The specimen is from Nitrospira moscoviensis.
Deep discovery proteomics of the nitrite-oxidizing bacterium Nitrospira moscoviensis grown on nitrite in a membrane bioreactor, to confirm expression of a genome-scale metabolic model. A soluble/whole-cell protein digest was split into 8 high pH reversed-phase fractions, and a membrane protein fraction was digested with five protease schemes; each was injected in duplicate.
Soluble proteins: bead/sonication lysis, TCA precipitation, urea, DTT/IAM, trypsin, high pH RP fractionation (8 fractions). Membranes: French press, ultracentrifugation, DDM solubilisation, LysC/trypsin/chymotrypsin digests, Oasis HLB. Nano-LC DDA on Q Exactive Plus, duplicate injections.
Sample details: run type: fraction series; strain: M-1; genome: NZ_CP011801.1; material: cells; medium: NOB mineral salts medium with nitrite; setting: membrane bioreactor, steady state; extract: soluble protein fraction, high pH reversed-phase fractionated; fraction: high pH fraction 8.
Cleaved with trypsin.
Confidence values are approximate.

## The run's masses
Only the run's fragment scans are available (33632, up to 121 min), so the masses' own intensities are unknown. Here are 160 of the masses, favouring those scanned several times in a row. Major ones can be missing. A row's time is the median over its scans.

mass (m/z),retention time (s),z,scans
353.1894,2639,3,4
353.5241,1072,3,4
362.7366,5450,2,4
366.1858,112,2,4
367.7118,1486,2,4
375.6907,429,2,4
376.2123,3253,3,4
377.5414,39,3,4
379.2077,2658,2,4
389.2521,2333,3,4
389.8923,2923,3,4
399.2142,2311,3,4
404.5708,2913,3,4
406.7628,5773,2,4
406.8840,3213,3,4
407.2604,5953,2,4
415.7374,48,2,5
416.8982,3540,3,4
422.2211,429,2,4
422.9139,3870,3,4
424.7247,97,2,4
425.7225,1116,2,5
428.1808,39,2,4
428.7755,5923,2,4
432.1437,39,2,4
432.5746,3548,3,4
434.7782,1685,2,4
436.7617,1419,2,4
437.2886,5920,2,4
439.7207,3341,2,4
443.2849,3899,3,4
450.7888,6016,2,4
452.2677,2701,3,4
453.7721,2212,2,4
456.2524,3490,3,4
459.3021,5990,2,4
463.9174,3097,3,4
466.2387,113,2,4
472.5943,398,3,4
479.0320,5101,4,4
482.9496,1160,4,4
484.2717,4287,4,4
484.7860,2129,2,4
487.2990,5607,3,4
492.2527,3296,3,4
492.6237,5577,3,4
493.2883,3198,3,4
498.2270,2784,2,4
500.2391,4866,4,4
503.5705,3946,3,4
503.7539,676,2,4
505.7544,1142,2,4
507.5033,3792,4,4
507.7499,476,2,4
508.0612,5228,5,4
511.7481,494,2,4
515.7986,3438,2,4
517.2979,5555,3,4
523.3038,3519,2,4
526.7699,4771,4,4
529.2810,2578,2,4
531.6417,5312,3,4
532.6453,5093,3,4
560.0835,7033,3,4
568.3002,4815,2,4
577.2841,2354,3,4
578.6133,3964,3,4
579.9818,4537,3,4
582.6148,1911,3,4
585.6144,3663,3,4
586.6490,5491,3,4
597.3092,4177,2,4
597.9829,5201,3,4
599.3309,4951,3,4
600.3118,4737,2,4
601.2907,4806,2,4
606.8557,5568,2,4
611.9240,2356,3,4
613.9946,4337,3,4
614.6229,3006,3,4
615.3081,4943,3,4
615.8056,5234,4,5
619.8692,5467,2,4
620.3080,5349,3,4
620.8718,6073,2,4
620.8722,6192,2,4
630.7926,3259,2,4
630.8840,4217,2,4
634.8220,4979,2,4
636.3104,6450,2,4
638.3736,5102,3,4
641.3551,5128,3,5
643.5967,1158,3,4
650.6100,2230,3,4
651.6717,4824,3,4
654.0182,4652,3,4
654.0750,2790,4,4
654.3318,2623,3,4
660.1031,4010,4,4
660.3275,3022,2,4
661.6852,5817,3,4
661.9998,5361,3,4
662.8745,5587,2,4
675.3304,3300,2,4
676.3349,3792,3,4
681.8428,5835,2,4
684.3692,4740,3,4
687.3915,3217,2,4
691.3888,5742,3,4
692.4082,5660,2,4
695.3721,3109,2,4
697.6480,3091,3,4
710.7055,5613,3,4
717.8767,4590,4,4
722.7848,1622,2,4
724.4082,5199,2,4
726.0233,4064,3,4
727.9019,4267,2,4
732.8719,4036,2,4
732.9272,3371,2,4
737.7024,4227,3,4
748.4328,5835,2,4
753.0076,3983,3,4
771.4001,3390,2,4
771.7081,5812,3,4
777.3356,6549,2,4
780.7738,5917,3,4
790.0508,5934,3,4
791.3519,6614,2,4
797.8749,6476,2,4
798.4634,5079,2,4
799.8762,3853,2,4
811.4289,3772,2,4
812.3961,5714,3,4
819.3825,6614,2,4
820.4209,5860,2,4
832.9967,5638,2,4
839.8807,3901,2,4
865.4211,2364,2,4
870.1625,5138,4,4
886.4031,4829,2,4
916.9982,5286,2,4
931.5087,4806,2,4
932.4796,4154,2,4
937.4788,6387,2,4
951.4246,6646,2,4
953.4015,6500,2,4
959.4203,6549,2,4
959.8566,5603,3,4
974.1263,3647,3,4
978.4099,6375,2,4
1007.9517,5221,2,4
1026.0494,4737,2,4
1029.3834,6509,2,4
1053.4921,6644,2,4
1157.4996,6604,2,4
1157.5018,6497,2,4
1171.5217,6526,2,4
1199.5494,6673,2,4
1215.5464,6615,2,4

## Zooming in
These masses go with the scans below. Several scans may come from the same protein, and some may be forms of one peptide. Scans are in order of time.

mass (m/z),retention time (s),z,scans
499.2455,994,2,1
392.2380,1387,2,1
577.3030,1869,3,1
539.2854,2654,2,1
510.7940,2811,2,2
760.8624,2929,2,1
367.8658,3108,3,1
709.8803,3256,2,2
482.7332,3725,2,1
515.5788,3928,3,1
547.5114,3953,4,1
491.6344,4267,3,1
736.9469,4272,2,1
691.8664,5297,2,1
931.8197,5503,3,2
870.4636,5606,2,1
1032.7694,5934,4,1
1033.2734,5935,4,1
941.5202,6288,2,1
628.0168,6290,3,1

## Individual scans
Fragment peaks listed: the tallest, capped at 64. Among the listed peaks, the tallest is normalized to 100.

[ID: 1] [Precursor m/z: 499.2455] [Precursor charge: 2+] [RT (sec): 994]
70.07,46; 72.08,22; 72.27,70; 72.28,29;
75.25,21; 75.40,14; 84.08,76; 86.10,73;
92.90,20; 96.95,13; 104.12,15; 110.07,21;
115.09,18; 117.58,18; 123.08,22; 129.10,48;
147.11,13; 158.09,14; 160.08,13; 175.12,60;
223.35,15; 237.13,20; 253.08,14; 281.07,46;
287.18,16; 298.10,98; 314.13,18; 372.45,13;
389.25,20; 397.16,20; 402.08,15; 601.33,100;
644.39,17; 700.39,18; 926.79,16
Peak annotations: y1 = 175.12 | y3 = 389.25 | y5 = 601.33 | y6 = 700.39 | b2 = 298.10 | b3 = 397.16 | y1-NH3 = 158.09 | int(HV) = 237.13 | int(PDT) = 314.13 | Imm-P = 70.07 | Imm-V = 72.08 | Imm-L/I = 86.10 | Imm-H = 110.07
Putative peptide: C[Carbamidomethyl]HVPDTIR
Probability: 99%
Competing matches: none
From: 4-alpha-glucanotransferase (malQ, A0A0K2G9G5)

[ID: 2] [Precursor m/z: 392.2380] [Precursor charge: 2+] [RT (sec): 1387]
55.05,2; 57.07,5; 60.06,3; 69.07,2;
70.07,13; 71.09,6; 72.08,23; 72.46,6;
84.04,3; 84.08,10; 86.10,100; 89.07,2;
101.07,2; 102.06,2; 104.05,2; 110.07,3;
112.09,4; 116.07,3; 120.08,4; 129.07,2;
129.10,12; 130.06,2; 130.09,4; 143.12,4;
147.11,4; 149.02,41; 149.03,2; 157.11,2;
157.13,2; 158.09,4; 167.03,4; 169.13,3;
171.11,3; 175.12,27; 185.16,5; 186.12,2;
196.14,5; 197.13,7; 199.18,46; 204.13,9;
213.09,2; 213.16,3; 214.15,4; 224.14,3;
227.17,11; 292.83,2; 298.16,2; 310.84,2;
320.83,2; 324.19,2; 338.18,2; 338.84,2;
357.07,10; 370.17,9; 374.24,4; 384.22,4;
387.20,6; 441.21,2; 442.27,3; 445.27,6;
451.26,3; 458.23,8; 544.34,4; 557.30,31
Peak annotations: y1 = 175.12 | y3 = 387.20 | y4 = 458.23 | y5 = 557.30 | b2 = 227.17 | y1-H2O = 157.11 | y1-NH3 = 158.09 | y3-NH3 = 370.17 | y4-NH3 = 441.21 | a2 = 199.18 | int(VA-CO) = 143.12 | int(VA) = 171.11 | int(IV-CO) = 185.16 | int(PD) = 213.09 | int(IV) = 213.16 | Imm-P = 70.07 | Imm-V = 72.08 | Imm-L/I = 86.10 | Imm-R-NH3 = 112.09
Putative peptide: LIVAPDR
Probability: 90%
Competing matches: none
From: 4-alpha-glucanotransferase (malQ, A0A0K2G9G5)

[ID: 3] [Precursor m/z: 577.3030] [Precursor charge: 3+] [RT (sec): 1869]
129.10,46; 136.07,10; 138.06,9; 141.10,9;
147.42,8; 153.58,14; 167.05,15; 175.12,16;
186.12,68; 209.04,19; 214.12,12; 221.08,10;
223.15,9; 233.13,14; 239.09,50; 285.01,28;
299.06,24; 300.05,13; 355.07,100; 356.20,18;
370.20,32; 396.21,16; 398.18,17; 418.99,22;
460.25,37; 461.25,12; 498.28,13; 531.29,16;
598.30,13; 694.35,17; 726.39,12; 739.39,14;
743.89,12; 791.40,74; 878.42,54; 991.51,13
Peak annotations: y1 = 175.12 | y4 = 460.25 | y5 = 531.29 | y6 = 694.35 | y7 = 791.40 | y7 2+ = 396.21 | y8 = 878.42 | y9 = 991.51 | b2 = 214.12 | b6 = 739.39 | b6 2+ = 370.20 | b8-H2O 2+ = 461.25 | a2 = 186.12 | int(PYH) = 398.18 | int(PYHIS) = 598.30 | Imm-Y = 136.07
Putative peptide: NVKPYHISPYAPTSR
Probability: 99%
Competing matches: none
From: 4-alpha-glucanotransferase (malQ, A0A0K2G9G5)

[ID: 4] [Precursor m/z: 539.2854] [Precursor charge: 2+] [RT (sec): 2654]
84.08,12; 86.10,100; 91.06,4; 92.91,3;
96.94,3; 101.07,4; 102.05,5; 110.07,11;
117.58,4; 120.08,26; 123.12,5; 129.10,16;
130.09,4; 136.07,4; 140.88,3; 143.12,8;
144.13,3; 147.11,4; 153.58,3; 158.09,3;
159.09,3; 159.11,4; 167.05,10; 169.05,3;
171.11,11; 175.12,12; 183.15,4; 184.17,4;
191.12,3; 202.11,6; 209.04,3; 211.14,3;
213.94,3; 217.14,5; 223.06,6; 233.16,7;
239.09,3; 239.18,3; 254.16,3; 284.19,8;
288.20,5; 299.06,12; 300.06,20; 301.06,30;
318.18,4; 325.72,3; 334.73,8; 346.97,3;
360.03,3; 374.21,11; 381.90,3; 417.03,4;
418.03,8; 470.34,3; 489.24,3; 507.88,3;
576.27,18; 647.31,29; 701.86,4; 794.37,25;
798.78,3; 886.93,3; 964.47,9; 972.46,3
Peak annotations: y1 = 175.12 | y3 = 374.21 | y4 = 489.24 | y5 = 576.27 | y6 = 647.31 | y7 = 794.37 | y9 = 964.47 | b2 = 171.11 | b3 = 284.19 | y1-NH3 = 158.09 | a2 = 143.12 | int(GLF) = 318.18 | Imm-L/I = 86.10 | Imm-Q = 101.07 | Imm-F = 120.08
Putative peptide: LGLFASDQAR
Probability: 99%
Competing matches: none
From: 4-alpha-glucanotransferase (malQ, A0A0K2G9G5)

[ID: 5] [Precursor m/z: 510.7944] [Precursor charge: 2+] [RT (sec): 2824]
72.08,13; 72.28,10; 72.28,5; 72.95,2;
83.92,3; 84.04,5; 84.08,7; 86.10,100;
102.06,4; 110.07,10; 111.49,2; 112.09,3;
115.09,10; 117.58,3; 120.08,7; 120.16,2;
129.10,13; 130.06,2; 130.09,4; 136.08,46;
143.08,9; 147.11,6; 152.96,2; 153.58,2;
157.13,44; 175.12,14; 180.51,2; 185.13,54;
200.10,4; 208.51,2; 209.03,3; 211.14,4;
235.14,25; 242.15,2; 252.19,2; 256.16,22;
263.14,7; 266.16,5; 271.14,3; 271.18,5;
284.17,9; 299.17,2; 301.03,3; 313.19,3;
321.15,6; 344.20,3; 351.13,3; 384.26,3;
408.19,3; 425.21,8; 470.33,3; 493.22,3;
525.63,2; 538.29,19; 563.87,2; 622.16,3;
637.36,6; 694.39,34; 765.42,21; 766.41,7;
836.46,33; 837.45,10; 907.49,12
Peak annotations: y1 = 175.12 | y3 = 425.21 | y4 = 538.29 | y5 = 637.36 | y6 = 694.39 | y7 = 765.42 | y8 = 836.46 | y9 = 907.49 | b2 = 185.13 | b3 = 256.16 | y2-NH3 = 321.15 | y3-NH3 = 408.19 | a2 = 157.13 | int(AA-CO) = 115.09 | int(AA) = 143.08 | int(AAG) = 200.10 | int(AAAG) = 271.14 | int(AAGV) = 299.17 | Imm-V = 72.08 | Imm-L/I = 86.10 | Imm-R-NH3 = 112.09 | Imm-Y = 136.08
Putative peptide: LAAAGVLSYR
Probability: 99%
Competing matches: none
From: 4-alpha-glucanotransferase (malQ, A0A0K2G9G5)

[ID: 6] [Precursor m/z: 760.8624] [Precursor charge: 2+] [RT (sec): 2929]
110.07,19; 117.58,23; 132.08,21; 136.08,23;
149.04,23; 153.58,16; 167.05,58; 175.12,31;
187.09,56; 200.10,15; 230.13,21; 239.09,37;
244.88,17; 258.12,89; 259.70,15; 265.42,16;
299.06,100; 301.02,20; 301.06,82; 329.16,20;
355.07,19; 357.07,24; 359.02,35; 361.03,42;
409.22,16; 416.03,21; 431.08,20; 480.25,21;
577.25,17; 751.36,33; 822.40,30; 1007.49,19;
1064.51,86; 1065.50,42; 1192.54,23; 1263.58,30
Peak annotations: y1 = 175.12 | y3 = 409.22 | y4 = 480.25 | y7 = 751.36 | y8 = 822.40 | y10 = 1007.49 | y11 = 1064.51 | y12 = 1192.54 | y13 = 1263.58 | b2 = 258.12 | b3 = 329.16 | a2 = 230.13
Putative peptide: AWAQGGQAAAEASFR
Probability: 99%
Competing matches: none
From: 4-alpha-glucanotransferase (malQ, A0A0K2G9G5)

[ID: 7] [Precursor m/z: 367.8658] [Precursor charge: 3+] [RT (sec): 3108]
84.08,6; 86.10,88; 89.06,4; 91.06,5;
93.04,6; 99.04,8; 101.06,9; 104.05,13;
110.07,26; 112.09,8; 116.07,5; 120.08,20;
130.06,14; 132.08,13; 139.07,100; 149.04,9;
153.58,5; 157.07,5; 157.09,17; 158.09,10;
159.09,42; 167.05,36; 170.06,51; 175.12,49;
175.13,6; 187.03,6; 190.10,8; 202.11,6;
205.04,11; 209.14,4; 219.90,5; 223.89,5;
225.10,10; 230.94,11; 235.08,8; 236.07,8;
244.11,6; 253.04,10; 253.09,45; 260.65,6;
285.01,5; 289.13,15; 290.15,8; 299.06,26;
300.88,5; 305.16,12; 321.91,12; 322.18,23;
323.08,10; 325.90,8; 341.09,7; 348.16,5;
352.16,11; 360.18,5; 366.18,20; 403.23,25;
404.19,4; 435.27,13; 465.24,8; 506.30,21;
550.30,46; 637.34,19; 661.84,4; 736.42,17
Peak annotations: y1 = 175.12 | y2 = 322.18 | y3 = 435.27 | y4 = 506.30 | y5 = 637.34 | y6 = 736.42 | b3 = 366.18 | b4 = 465.24 | y1-NH3 = 158.09 | y2-NH3 = 305.16 | b3-H2O = 348.16 | int(DHV) = 352.16 | Imm-L/I = 86.10 | Imm-M = 104.05 | Imm-H = 110.07 | Imm-R-NH3 = 112.09 | Imm-F = 120.08
Putative peptide: IDHVMALFR
Probability: 99%
Competing matches: none
From: 4-alpha-glucanotransferase (malQ, A0A0K2G9G5)

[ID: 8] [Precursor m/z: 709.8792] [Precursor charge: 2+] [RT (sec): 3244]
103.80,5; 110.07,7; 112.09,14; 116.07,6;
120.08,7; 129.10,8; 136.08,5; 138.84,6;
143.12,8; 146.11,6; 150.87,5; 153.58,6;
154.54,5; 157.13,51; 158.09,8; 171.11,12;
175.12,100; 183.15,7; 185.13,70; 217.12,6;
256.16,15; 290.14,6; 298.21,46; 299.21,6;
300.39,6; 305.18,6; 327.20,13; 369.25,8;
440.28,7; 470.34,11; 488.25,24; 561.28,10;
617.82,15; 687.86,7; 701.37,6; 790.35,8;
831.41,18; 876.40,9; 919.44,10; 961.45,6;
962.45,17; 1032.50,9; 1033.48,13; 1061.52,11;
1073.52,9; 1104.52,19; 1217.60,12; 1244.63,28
Peak annotations: y1 = 175.12 | y2 = 290.14 | y4 = 488.25 | y10 2+ = 561.28 | y11 2+ = 617.82 | b2 = 185.13 | b3 = 298.21 | b4 = 369.25 | b5 = 440.28 | b12 = 1244.63 | y1-NH3 = 158.09 | y7-NH3 = 831.41 | y8-NH3 = 962.45 | y9-H2O = 1032.50 | y9-NH3 = 1033.48 | y10-NH3 = 1104.52 | y11-NH3 = 1217.60 | a2 = 157.13 | precursor-NH3 2+ = 701.37 | int(LAA) = 256.16 | Imm-R-NH3 = 112.09 | Imm-F = 120.08
Putative peptide: AILAAMGFRPTDR
Probability: 99%
Competing matches: none
From: 4-alpha-glucanotransferase (malQ, A0A0K2G9G5)

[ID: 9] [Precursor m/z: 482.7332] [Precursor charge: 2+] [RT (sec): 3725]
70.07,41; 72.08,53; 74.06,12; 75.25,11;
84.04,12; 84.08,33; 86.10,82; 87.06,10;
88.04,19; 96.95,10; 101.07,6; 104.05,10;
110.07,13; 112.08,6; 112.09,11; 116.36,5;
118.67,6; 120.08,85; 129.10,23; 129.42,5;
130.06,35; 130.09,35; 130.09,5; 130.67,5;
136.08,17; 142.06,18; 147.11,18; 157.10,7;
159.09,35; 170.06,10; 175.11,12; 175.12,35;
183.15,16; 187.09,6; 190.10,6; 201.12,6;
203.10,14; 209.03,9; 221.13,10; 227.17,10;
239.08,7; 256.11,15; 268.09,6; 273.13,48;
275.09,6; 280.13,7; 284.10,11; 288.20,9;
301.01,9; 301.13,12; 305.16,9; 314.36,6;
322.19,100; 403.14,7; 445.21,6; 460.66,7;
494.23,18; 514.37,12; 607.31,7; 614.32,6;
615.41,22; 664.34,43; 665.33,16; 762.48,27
Peak annotations: y1 = 175.12 | y2 = 322.19 | y4 = 494.23 | y6 = 664.34 | b2 = 301.13 | y2-NH3 = 305.16 | b2-NH3 = 284.10 | a1 = 87.06 | a2 = 273.13 | Imm-L/I = 86.10 | Imm-D = 88.04 | Imm-R-NH3 = 112.09 | Imm-F = 120.08 | Imm-W = 159.09
Putative peptide: NWGIGDFR
Probability: 99%
Competing matches: none
From: 4-alpha-glucanotransferase (malQ, A0A0K2G9G5)

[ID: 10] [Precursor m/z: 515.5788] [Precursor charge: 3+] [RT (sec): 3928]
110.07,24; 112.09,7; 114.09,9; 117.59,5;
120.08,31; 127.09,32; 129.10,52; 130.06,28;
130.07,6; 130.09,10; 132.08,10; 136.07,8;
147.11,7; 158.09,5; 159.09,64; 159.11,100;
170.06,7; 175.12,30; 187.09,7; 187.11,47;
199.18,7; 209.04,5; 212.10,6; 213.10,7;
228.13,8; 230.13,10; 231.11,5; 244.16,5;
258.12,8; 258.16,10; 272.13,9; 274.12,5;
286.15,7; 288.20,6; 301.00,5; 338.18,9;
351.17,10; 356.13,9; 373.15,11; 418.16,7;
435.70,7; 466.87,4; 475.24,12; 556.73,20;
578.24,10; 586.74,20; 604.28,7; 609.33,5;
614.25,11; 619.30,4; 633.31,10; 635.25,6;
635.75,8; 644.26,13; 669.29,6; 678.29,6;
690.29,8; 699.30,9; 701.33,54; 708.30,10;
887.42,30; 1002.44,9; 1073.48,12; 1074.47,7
Peak annotations: y1 = 175.12 | y2 = 338.18 | y3 = 475.24 | y4 = 604.28 | y5 = 701.33 | y5 2+ = 351.17 | y6 = 887.42 | y7 = 1002.44 | y8 = 1073.48 | b2 = 187.11 | y1-NH3 = 158.09 | y6-NH3 2+ = 435.70 | a2 = 159.11 | int(WA-CO) = 230.13 | int(WA) = 258.12 | int(VW-CO) = 258.16 | int(VW) = 286.15 | int(WAD) = 373.15 | Imm-H = 110.07 | Imm-R-NH3 = 112.09 | Imm-Y = 136.07 | Imm-W = 159.09
Putative peptide: SVVWADWPEHYR
Probability: 99%
Competing matches: none
From: 4-alpha-glucanotransferase (malQ, A0A0K2G9G5)

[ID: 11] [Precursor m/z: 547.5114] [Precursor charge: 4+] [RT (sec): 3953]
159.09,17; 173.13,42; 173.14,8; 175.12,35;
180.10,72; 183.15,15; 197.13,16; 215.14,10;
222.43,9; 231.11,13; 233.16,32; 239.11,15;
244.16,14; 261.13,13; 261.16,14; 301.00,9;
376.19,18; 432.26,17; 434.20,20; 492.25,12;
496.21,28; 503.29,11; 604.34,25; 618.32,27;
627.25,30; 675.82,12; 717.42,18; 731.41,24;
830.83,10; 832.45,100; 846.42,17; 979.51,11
Peak annotations: y1 = 175.12 | y4 = 434.20 | y6 = 618.32 | y7 = 731.41 | y8 = 846.42 | y9 2+ = 492.25 | y12 2+ = 675.82 | b2 = 239.11 | b5 = 496.21 | b6 = 627.25
Putative peptide: THEAGMPIGFYHDLALGSDR
Probability: 99%
Competing matches: none
From: 4-alpha-glucanotransferase (malQ, A0A0K2G9G5)
Looks chimeric with: LFDLTSIQR (2+, m/z 546.80): b2 = 261.16 | b3 = 376.19 | y4 = 503.29 | y5 = 604.34 | y6 = 717.42 | y7 = 832.45

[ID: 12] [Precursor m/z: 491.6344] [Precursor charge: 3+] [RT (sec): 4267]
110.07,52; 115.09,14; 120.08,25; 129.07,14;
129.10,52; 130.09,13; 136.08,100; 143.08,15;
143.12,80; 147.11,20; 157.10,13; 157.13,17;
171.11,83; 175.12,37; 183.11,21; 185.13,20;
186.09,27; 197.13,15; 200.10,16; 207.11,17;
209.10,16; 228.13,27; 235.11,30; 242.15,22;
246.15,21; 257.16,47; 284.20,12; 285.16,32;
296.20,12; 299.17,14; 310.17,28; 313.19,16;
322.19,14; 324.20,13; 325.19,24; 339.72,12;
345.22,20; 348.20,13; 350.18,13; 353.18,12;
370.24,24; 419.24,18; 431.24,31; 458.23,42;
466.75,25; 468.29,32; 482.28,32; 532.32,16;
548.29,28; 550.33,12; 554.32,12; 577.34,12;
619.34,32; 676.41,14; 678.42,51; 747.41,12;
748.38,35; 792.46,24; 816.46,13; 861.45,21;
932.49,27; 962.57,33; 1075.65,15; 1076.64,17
Peak annotations: y1 = 147.11 | y4 = 468.29 | y6 = 678.42 | y6 2+ = 339.72 | y7 = 792.46 | y9 = 962.57 | y10 = 1075.65 | b2 = 171.11 | b3 = 242.15 | b4 = 299.17 | y1-H2O = 129.10 | y1-NH3 = 130.09 | b7-H2O = 550.33 | a2 = 143.12 | int(GAG) = 186.09 | int(AGV) = 228.13 | int(LGL) = 284.20 | int(GLN) = 285.16 | int(LHA) = 322.19 | int(LNP) = 325.19 | int(PLHA) = 419.24 | int(PLHAL) = 532.32 | Imm-H = 110.07
Putative peptide: LGAGVLGLNPLHALK
Probability: 99%
Competing matches: none
From: 4-alpha-glucanotransferase (malQ, A0A0K2G9G5)
Looks chimeric with: QAGILAAAGIYALEHHVAR (4+, m/z 491.02): y1 = 175.12 | b2 = 200.10 | y2 = 246.15 | y3 = 345.22 | y4 = 482.28 | b6 = 554.32 | y5 = 619.34 | y6 = 748.38

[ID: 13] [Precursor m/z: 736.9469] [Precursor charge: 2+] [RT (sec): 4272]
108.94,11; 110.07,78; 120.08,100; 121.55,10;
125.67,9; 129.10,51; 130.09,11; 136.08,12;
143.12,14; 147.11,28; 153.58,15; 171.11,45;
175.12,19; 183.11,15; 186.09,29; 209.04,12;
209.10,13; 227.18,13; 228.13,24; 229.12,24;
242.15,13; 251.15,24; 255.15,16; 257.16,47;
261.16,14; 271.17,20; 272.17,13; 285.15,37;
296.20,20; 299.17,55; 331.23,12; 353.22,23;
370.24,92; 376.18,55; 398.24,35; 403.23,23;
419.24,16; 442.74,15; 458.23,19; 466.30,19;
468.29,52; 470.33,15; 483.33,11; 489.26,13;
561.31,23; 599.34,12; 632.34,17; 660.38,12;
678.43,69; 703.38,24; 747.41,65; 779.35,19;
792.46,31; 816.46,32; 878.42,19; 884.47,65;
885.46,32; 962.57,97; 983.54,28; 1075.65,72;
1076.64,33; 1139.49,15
The same neutral mass as scan 12, in a different charge state and at about the same time. Shared peaks include scan 12's b2, b3, b4, y1, y4, y6, y9 and y10.
Peak annotations: y1 = 147.11 | y3 = 331.23 | y4 = 468.29 | y6 = 678.43 | y9 = 962.57 | y10 = 1075.65 | b2 = 171.11 | b3 = 242.15 | b4 = 299.17 | b5 = 398.24 | y1-H2O = 129.10 | y1-NH3 = 130.09 | a2 = 143.12 | a4 = 271.17 | a5 = 370.24 | int(GAG) = 186.09 | int(AGV) = 228.13 | int(GLN) = 285.15 | int(PLHA) = 419.24 | Imm-H = 110.07
Putative peptide: LGAGVLGLNPLHALK
Probability: 99%
Competing matches: none
From: 4-alpha-glucanotransferase (malQ, A0A0K2G9G5)
Looks chimeric with: LDFLVHSVAFAPR (2+, m/z 736.40): y1 = 175.12 | b2 = 229.12 | y2 = 272.17 | b3 = 376.18 | y6 = 660.38 | y7 = 747.41 | y8 = 884.47 | y9 = 983.54

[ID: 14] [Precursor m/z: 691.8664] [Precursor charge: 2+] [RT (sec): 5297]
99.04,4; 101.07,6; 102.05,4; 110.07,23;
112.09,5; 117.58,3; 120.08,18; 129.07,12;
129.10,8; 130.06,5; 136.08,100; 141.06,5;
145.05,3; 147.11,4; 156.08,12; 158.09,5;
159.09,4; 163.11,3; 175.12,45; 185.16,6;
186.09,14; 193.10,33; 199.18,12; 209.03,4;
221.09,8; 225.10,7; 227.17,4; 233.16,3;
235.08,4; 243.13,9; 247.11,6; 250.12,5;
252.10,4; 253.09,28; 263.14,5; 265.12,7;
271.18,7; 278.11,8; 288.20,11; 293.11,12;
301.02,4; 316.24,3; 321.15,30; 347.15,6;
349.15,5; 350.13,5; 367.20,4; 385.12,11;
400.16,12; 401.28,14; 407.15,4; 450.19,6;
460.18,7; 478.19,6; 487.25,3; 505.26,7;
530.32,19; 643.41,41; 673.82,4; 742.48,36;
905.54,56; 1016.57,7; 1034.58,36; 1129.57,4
Peak annotations: y1 = 175.12 | y2 = 288.20 | y3 = 401.28 | y4 = 530.32 | y5 = 643.41 | y6 = 742.48 | y7 = 905.54 | y8 = 1034.58 | b2 = 129.07 | b3 = 186.09 | b4 = 349.15 | b5 = 478.19 | y2-NH3 = 271.18 | y8-H2O = 1016.57 | b5-H2O = 460.18 | a2 = 101.07 | a3 = 158.09 | a4 = 321.15 | a5 = 450.19 | int(GY-CO) = 193.10 | int(IL-CO) = 199.18 | int(GY) = 221.09 | int(IL) = 227.17 | int(IE) = 243.13 | int(YV) = 263.14 | int(YE-CO) = 265.12 | int(GGY) = 278.11 | int(YE) = 293.11 | int(GYE) = 350.13 | int(GGYE) = 407.15 | int(EYVI) = 505.26 | Imm-E = 102.05 | Imm-R-NH3 = 112.09 | Imm-Y = 136.08
Putative peptide: AGGYEYVIEILR
Probability: 99%
Competing matches: none
From: 4-alpha-glucanotransferase (malQ, A0A0K2G9G5)

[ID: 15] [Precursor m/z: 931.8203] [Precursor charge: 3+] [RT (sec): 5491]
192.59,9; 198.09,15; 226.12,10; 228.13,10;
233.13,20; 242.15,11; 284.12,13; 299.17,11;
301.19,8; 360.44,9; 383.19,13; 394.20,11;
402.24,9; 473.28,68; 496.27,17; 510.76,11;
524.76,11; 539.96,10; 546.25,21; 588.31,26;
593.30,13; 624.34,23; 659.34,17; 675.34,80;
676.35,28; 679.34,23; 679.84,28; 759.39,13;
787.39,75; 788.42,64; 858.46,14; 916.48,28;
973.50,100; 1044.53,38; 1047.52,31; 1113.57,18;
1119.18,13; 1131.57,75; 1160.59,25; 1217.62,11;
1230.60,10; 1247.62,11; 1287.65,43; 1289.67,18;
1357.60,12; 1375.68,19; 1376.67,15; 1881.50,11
Peak annotations: no ion series assigned
Putative peptide: unknown

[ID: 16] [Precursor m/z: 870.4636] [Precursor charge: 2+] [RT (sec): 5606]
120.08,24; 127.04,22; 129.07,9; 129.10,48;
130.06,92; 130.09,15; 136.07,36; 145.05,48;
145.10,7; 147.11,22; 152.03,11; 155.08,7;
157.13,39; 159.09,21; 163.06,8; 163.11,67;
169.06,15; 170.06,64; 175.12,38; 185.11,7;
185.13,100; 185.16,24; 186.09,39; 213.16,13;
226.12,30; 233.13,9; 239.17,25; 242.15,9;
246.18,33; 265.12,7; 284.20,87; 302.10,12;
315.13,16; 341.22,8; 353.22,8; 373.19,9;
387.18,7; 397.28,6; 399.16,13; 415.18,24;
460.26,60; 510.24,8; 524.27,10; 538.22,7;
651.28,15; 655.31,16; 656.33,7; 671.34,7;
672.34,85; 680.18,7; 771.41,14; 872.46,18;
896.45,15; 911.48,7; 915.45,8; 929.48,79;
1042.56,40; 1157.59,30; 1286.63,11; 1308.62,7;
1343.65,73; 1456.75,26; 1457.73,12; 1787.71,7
Peak annotations: y1 = 175.12 | y3 = 460.26 | y5 = 672.34 | y6 = 771.41 | y7 = 872.46 | y8 = 929.48 | y9 = 1042.56 | y10 = 1157.59 | y11 = 1286.63 | y12 = 1343.65 | b2 = 185.13 | b3 = 284.20 | b4 = 397.28 | y5-NH3 = 655.31 | y8-H2O = 911.48 | a2 = 157.13 | int(LV-CO) = 185.16 | int(LV) = 213.16 | int(GED) = 302.10 | int(DLGT) = 387.18 | int(PDW) = 399.16 | int(IGED) = 415.18 | Imm-W = 159.09
Putative peptide: ALVIGEDLGTVPDWVR
Probability: 99%
Competing matches: none
From: 4-alpha-glucanotransferase (malQ, A0A0K2G9G5)

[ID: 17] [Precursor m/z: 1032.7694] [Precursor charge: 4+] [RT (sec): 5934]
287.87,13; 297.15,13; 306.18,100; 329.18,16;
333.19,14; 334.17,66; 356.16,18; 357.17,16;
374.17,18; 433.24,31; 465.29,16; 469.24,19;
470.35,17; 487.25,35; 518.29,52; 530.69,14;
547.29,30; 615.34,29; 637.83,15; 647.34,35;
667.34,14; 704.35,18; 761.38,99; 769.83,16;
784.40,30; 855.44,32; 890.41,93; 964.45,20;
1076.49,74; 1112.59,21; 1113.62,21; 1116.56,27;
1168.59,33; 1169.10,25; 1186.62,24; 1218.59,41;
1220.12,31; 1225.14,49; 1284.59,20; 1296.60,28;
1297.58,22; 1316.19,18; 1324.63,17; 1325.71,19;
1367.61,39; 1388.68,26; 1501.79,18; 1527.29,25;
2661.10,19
Peak annotations: y4 = 518.29 | y6 = 704.35 | y7 = 761.38 | y8 = 890.41 | y9 = 1076.49 | y11 = 1296.60 | y12 = 1367.61 | b5 = 374.17 | b6 = 487.25 | b7 = 615.34 | b12 = 1116.56 | b24 2+ = 1168.59 | b25 2+ = 1225.14 | b5-H2O = 356.16 | b6-H2O = 469.24 | int(PAQ) = 297.15 | int(QSL) = 329.18
Putative peptide: TGSGALKPPGSYPAQSLAVVTTHDLPTLAGYWEGADIETR selected as M+1
Probability: 90%
Competing matches: none
From: 4-alpha-glucanotransferase (malQ, A0A0K2G9G5)

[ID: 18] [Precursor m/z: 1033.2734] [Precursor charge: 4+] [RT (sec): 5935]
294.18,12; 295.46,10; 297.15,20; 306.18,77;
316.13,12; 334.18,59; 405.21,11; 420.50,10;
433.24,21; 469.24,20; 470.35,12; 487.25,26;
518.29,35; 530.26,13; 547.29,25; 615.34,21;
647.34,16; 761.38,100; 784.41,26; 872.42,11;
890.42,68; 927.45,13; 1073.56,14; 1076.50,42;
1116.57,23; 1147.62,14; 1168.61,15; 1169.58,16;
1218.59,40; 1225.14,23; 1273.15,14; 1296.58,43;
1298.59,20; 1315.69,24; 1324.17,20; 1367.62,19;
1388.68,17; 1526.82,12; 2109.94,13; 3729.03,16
Peak annotations: y3 = 405.21 | y4 = 518.29 | y7 = 761.38 | y8 = 890.42 | y9 = 1076.50 | y11 = 1296.58 | y12 = 1367.62 | b6 = 487.25 | b7 = 615.34 | b12 = 1116.57 | b24 2+ = 1168.61 | b25 2+ = 1225.14 | b27 2+ = 1324.17 | y8-H2O = 872.42 | b6-H2O = 469.24 | b27-NH3 2+ = 1315.69 | int(PAQ) = 297.15 | int(WE) = 316.13
Putative peptide: TGSGALKPPGSYPAQSLAVVTTHDLPTLAGYWEGADIETR selected as M+3
Probability: 90%
Competing matches: none
From: 4-alpha-glucanotransferase (malQ, A0A0K2G9G5)

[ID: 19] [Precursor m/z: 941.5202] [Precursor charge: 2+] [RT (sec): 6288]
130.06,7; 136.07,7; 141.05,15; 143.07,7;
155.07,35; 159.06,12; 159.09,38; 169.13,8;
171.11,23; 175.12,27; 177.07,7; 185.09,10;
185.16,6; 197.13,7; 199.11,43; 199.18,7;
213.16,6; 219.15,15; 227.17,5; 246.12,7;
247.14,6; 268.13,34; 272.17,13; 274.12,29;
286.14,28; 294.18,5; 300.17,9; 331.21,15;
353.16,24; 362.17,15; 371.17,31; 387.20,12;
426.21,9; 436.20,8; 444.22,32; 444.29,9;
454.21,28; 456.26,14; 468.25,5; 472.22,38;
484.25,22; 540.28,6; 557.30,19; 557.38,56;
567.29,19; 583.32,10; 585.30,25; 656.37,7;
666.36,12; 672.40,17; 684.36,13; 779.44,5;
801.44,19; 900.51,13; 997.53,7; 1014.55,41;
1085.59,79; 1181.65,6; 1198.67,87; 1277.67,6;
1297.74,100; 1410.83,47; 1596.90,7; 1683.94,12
Peak annotations: y1 = 175.12 | y3 = 331.21 | y4 = 444.29 | y5 = 557.38 | y6 = 672.40 | y7 = 801.44 | y8 = 900.51 | y9 = 1014.55 | y10 = 1085.59 | y11 = 1198.67 | y12 = 1297.74 | y13 = 1410.83 | y14 = 1596.90 | y15 = 1683.94 | b2 = 199.11 | b3 = 286.14 | b4 = 472.22 | b5 = 585.30 | b6 = 684.36 | y9-NH3 = 997.53 | y11-NH3 = 1181.65 | b3-H2O = 268.13 | b4-H2O = 454.21 | b5-H2O = 567.29 | b6-H2O = 666.36 | b7-H2O = 779.44 | a2 = 171.11 | a4 = 444.22 | a5 = 557.30 | a6 = 656.37 | int(PS) = 185.09 | int(IV-CO) = 185.16 | int(LL-CO) = 199.18 | int(IV) = 213.16 | int(LL) = 227.17 | int(SW-CO) = 246.12 | int(WI-CO) = 272.17 | int(SW) = 274.12 | int(WI) = 300.17 | int(PSW-H2O) = 353.16 | int(PSW) = 371.17 | int(SWI) = 387.20 | int(PSWI) = 484.25 | int(PSWIV) = 583.32 | Imm-W = 159.09
Putative peptide: TPSWIVLANVEDLLGVR
Probability: 99%
Competing matches: none
From: 4-alpha-glucanotransferase (malQ, A0A0K2G9G5)

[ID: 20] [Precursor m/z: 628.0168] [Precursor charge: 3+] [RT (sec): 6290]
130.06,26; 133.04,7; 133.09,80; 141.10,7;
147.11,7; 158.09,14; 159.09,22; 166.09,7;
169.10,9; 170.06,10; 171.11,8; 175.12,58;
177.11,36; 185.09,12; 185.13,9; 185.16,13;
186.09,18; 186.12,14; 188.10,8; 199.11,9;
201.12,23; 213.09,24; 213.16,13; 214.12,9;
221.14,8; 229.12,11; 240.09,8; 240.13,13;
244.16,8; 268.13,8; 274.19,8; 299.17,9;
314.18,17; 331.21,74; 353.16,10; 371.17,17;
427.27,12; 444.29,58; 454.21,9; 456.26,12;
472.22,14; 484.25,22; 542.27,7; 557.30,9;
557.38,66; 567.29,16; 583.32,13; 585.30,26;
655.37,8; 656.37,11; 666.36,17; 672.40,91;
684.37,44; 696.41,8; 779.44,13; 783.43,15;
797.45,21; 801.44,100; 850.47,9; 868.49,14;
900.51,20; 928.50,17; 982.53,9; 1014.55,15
The same neutral mass as scan 19, at another charge and at about the same time. The peaks in common include that scan's y1, y3, y4, y5, y6, y7, y8 and y9.
Peak annotations: y1 = 175.12 | y2 = 274.19 | y3 = 331.21 | y4 = 444.29 | y5 = 557.38 | y6 = 672.40 | y7 = 801.44 | y8 = 900.51 | y9 = 1014.55 | b2 = 199.11 | b4 = 472.22 | b5 = 585.30 | b6 = 684.37 | b7 = 797.45 | b8 = 868.49 | b9 = 982.53 | y1-NH3 = 158.09 | y3-NH3 = 314.18 | y4-NH3 = 427.27 | y6-NH3 = 655.37 | y7-H2O = 783.43 | b3-H2O = 268.13 | b4-H2O = 454.21 | b5-H2O = 567.29 | b6-H2O = 666.36 | b7-H2O = 779.44 | b8-H2O = 850.47 | a2 = 171.11 | a5 = 557.30 | int(PS) = 185.09 | int(LA) = 185.13 | int(IV-CO) = 185.16 | int(AN) = 186.09 | int(NV-CO) = 186.12 | int(VE-CO) = 201.12 | int(IV) = 213.16 | int(NV) = 214.12 | int(VE) = 229.12 | int(LAN) = 299.17 | int(PSW-H2O) = 353.16 | int(PSW) = 371.17 | int(PSWI) = 484.25 | int(PSWIV) = 583.32 | int(PSWIVL) = 696.41 | Imm-W = 159.09
Putative peptide: TPSWIVLANVEDLLGVR
Probability: 99%
Competing matches: none
From: 4-alpha-glucanotransferase (malQ, A0A0K2G9G5)

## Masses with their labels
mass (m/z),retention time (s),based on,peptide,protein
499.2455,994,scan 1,C[Carbamidomethyl]HVPDTIR,malQ
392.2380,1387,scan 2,LIVAPDR,malQ
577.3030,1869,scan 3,NVKPYHISPYAPTSR,malQ
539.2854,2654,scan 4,LGLFASDQAR,malQ
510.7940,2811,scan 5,LAAAGVLSYR,malQ
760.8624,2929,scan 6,AWAQGGQAAAEASFR,malQ
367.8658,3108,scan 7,IDHVMALFR,malQ
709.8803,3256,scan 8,AILAAMGFRPTDR,malQ
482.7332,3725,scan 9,NWGIGDFR,malQ
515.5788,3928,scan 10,SVVWADWPEHYR,malQ
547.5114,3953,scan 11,THEAGMPIGFYHDLALGSDR,malQ
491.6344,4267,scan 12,LGAGVLGLNPLHALK,malQ
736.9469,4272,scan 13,LGAGVLGLNPLHALK,malQ
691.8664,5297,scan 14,AGGYEYVIEILR,malQ
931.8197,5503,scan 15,no label,-
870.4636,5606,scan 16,ALVIGEDLGTVPDWVR,malQ
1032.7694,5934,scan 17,TGSGALKPPGSYPAQSLAVVTTHDLPTLAGYWEGADIETR selected as M+1,malQ
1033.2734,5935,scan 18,TGSGALKPPGSYPAQSLAVVTTHDLPTLAGYWEGADIETR selected as M+3,malQ
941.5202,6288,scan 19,TPSWIVLANVEDLLGVR,malQ
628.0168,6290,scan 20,TPSWIVLANVEDLLGVR,malQ

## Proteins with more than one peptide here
- Scans 1, 2, 3, 4, 5, 6, 7, 8, 9, 10, 11, 12, 13, 14, 16, 17, 18, 19 and 20: 16 peptides of 4-alpha-glucanotransferase (malQ, A0A0K2G9G5). These scans cover residues 40-52, 156-185, 205-212, 224-253, 370-381, 420-439, 483-494, 505-513, 549-564, 567-576, 583-622, 625-634 and 687-703 of its 749 residues.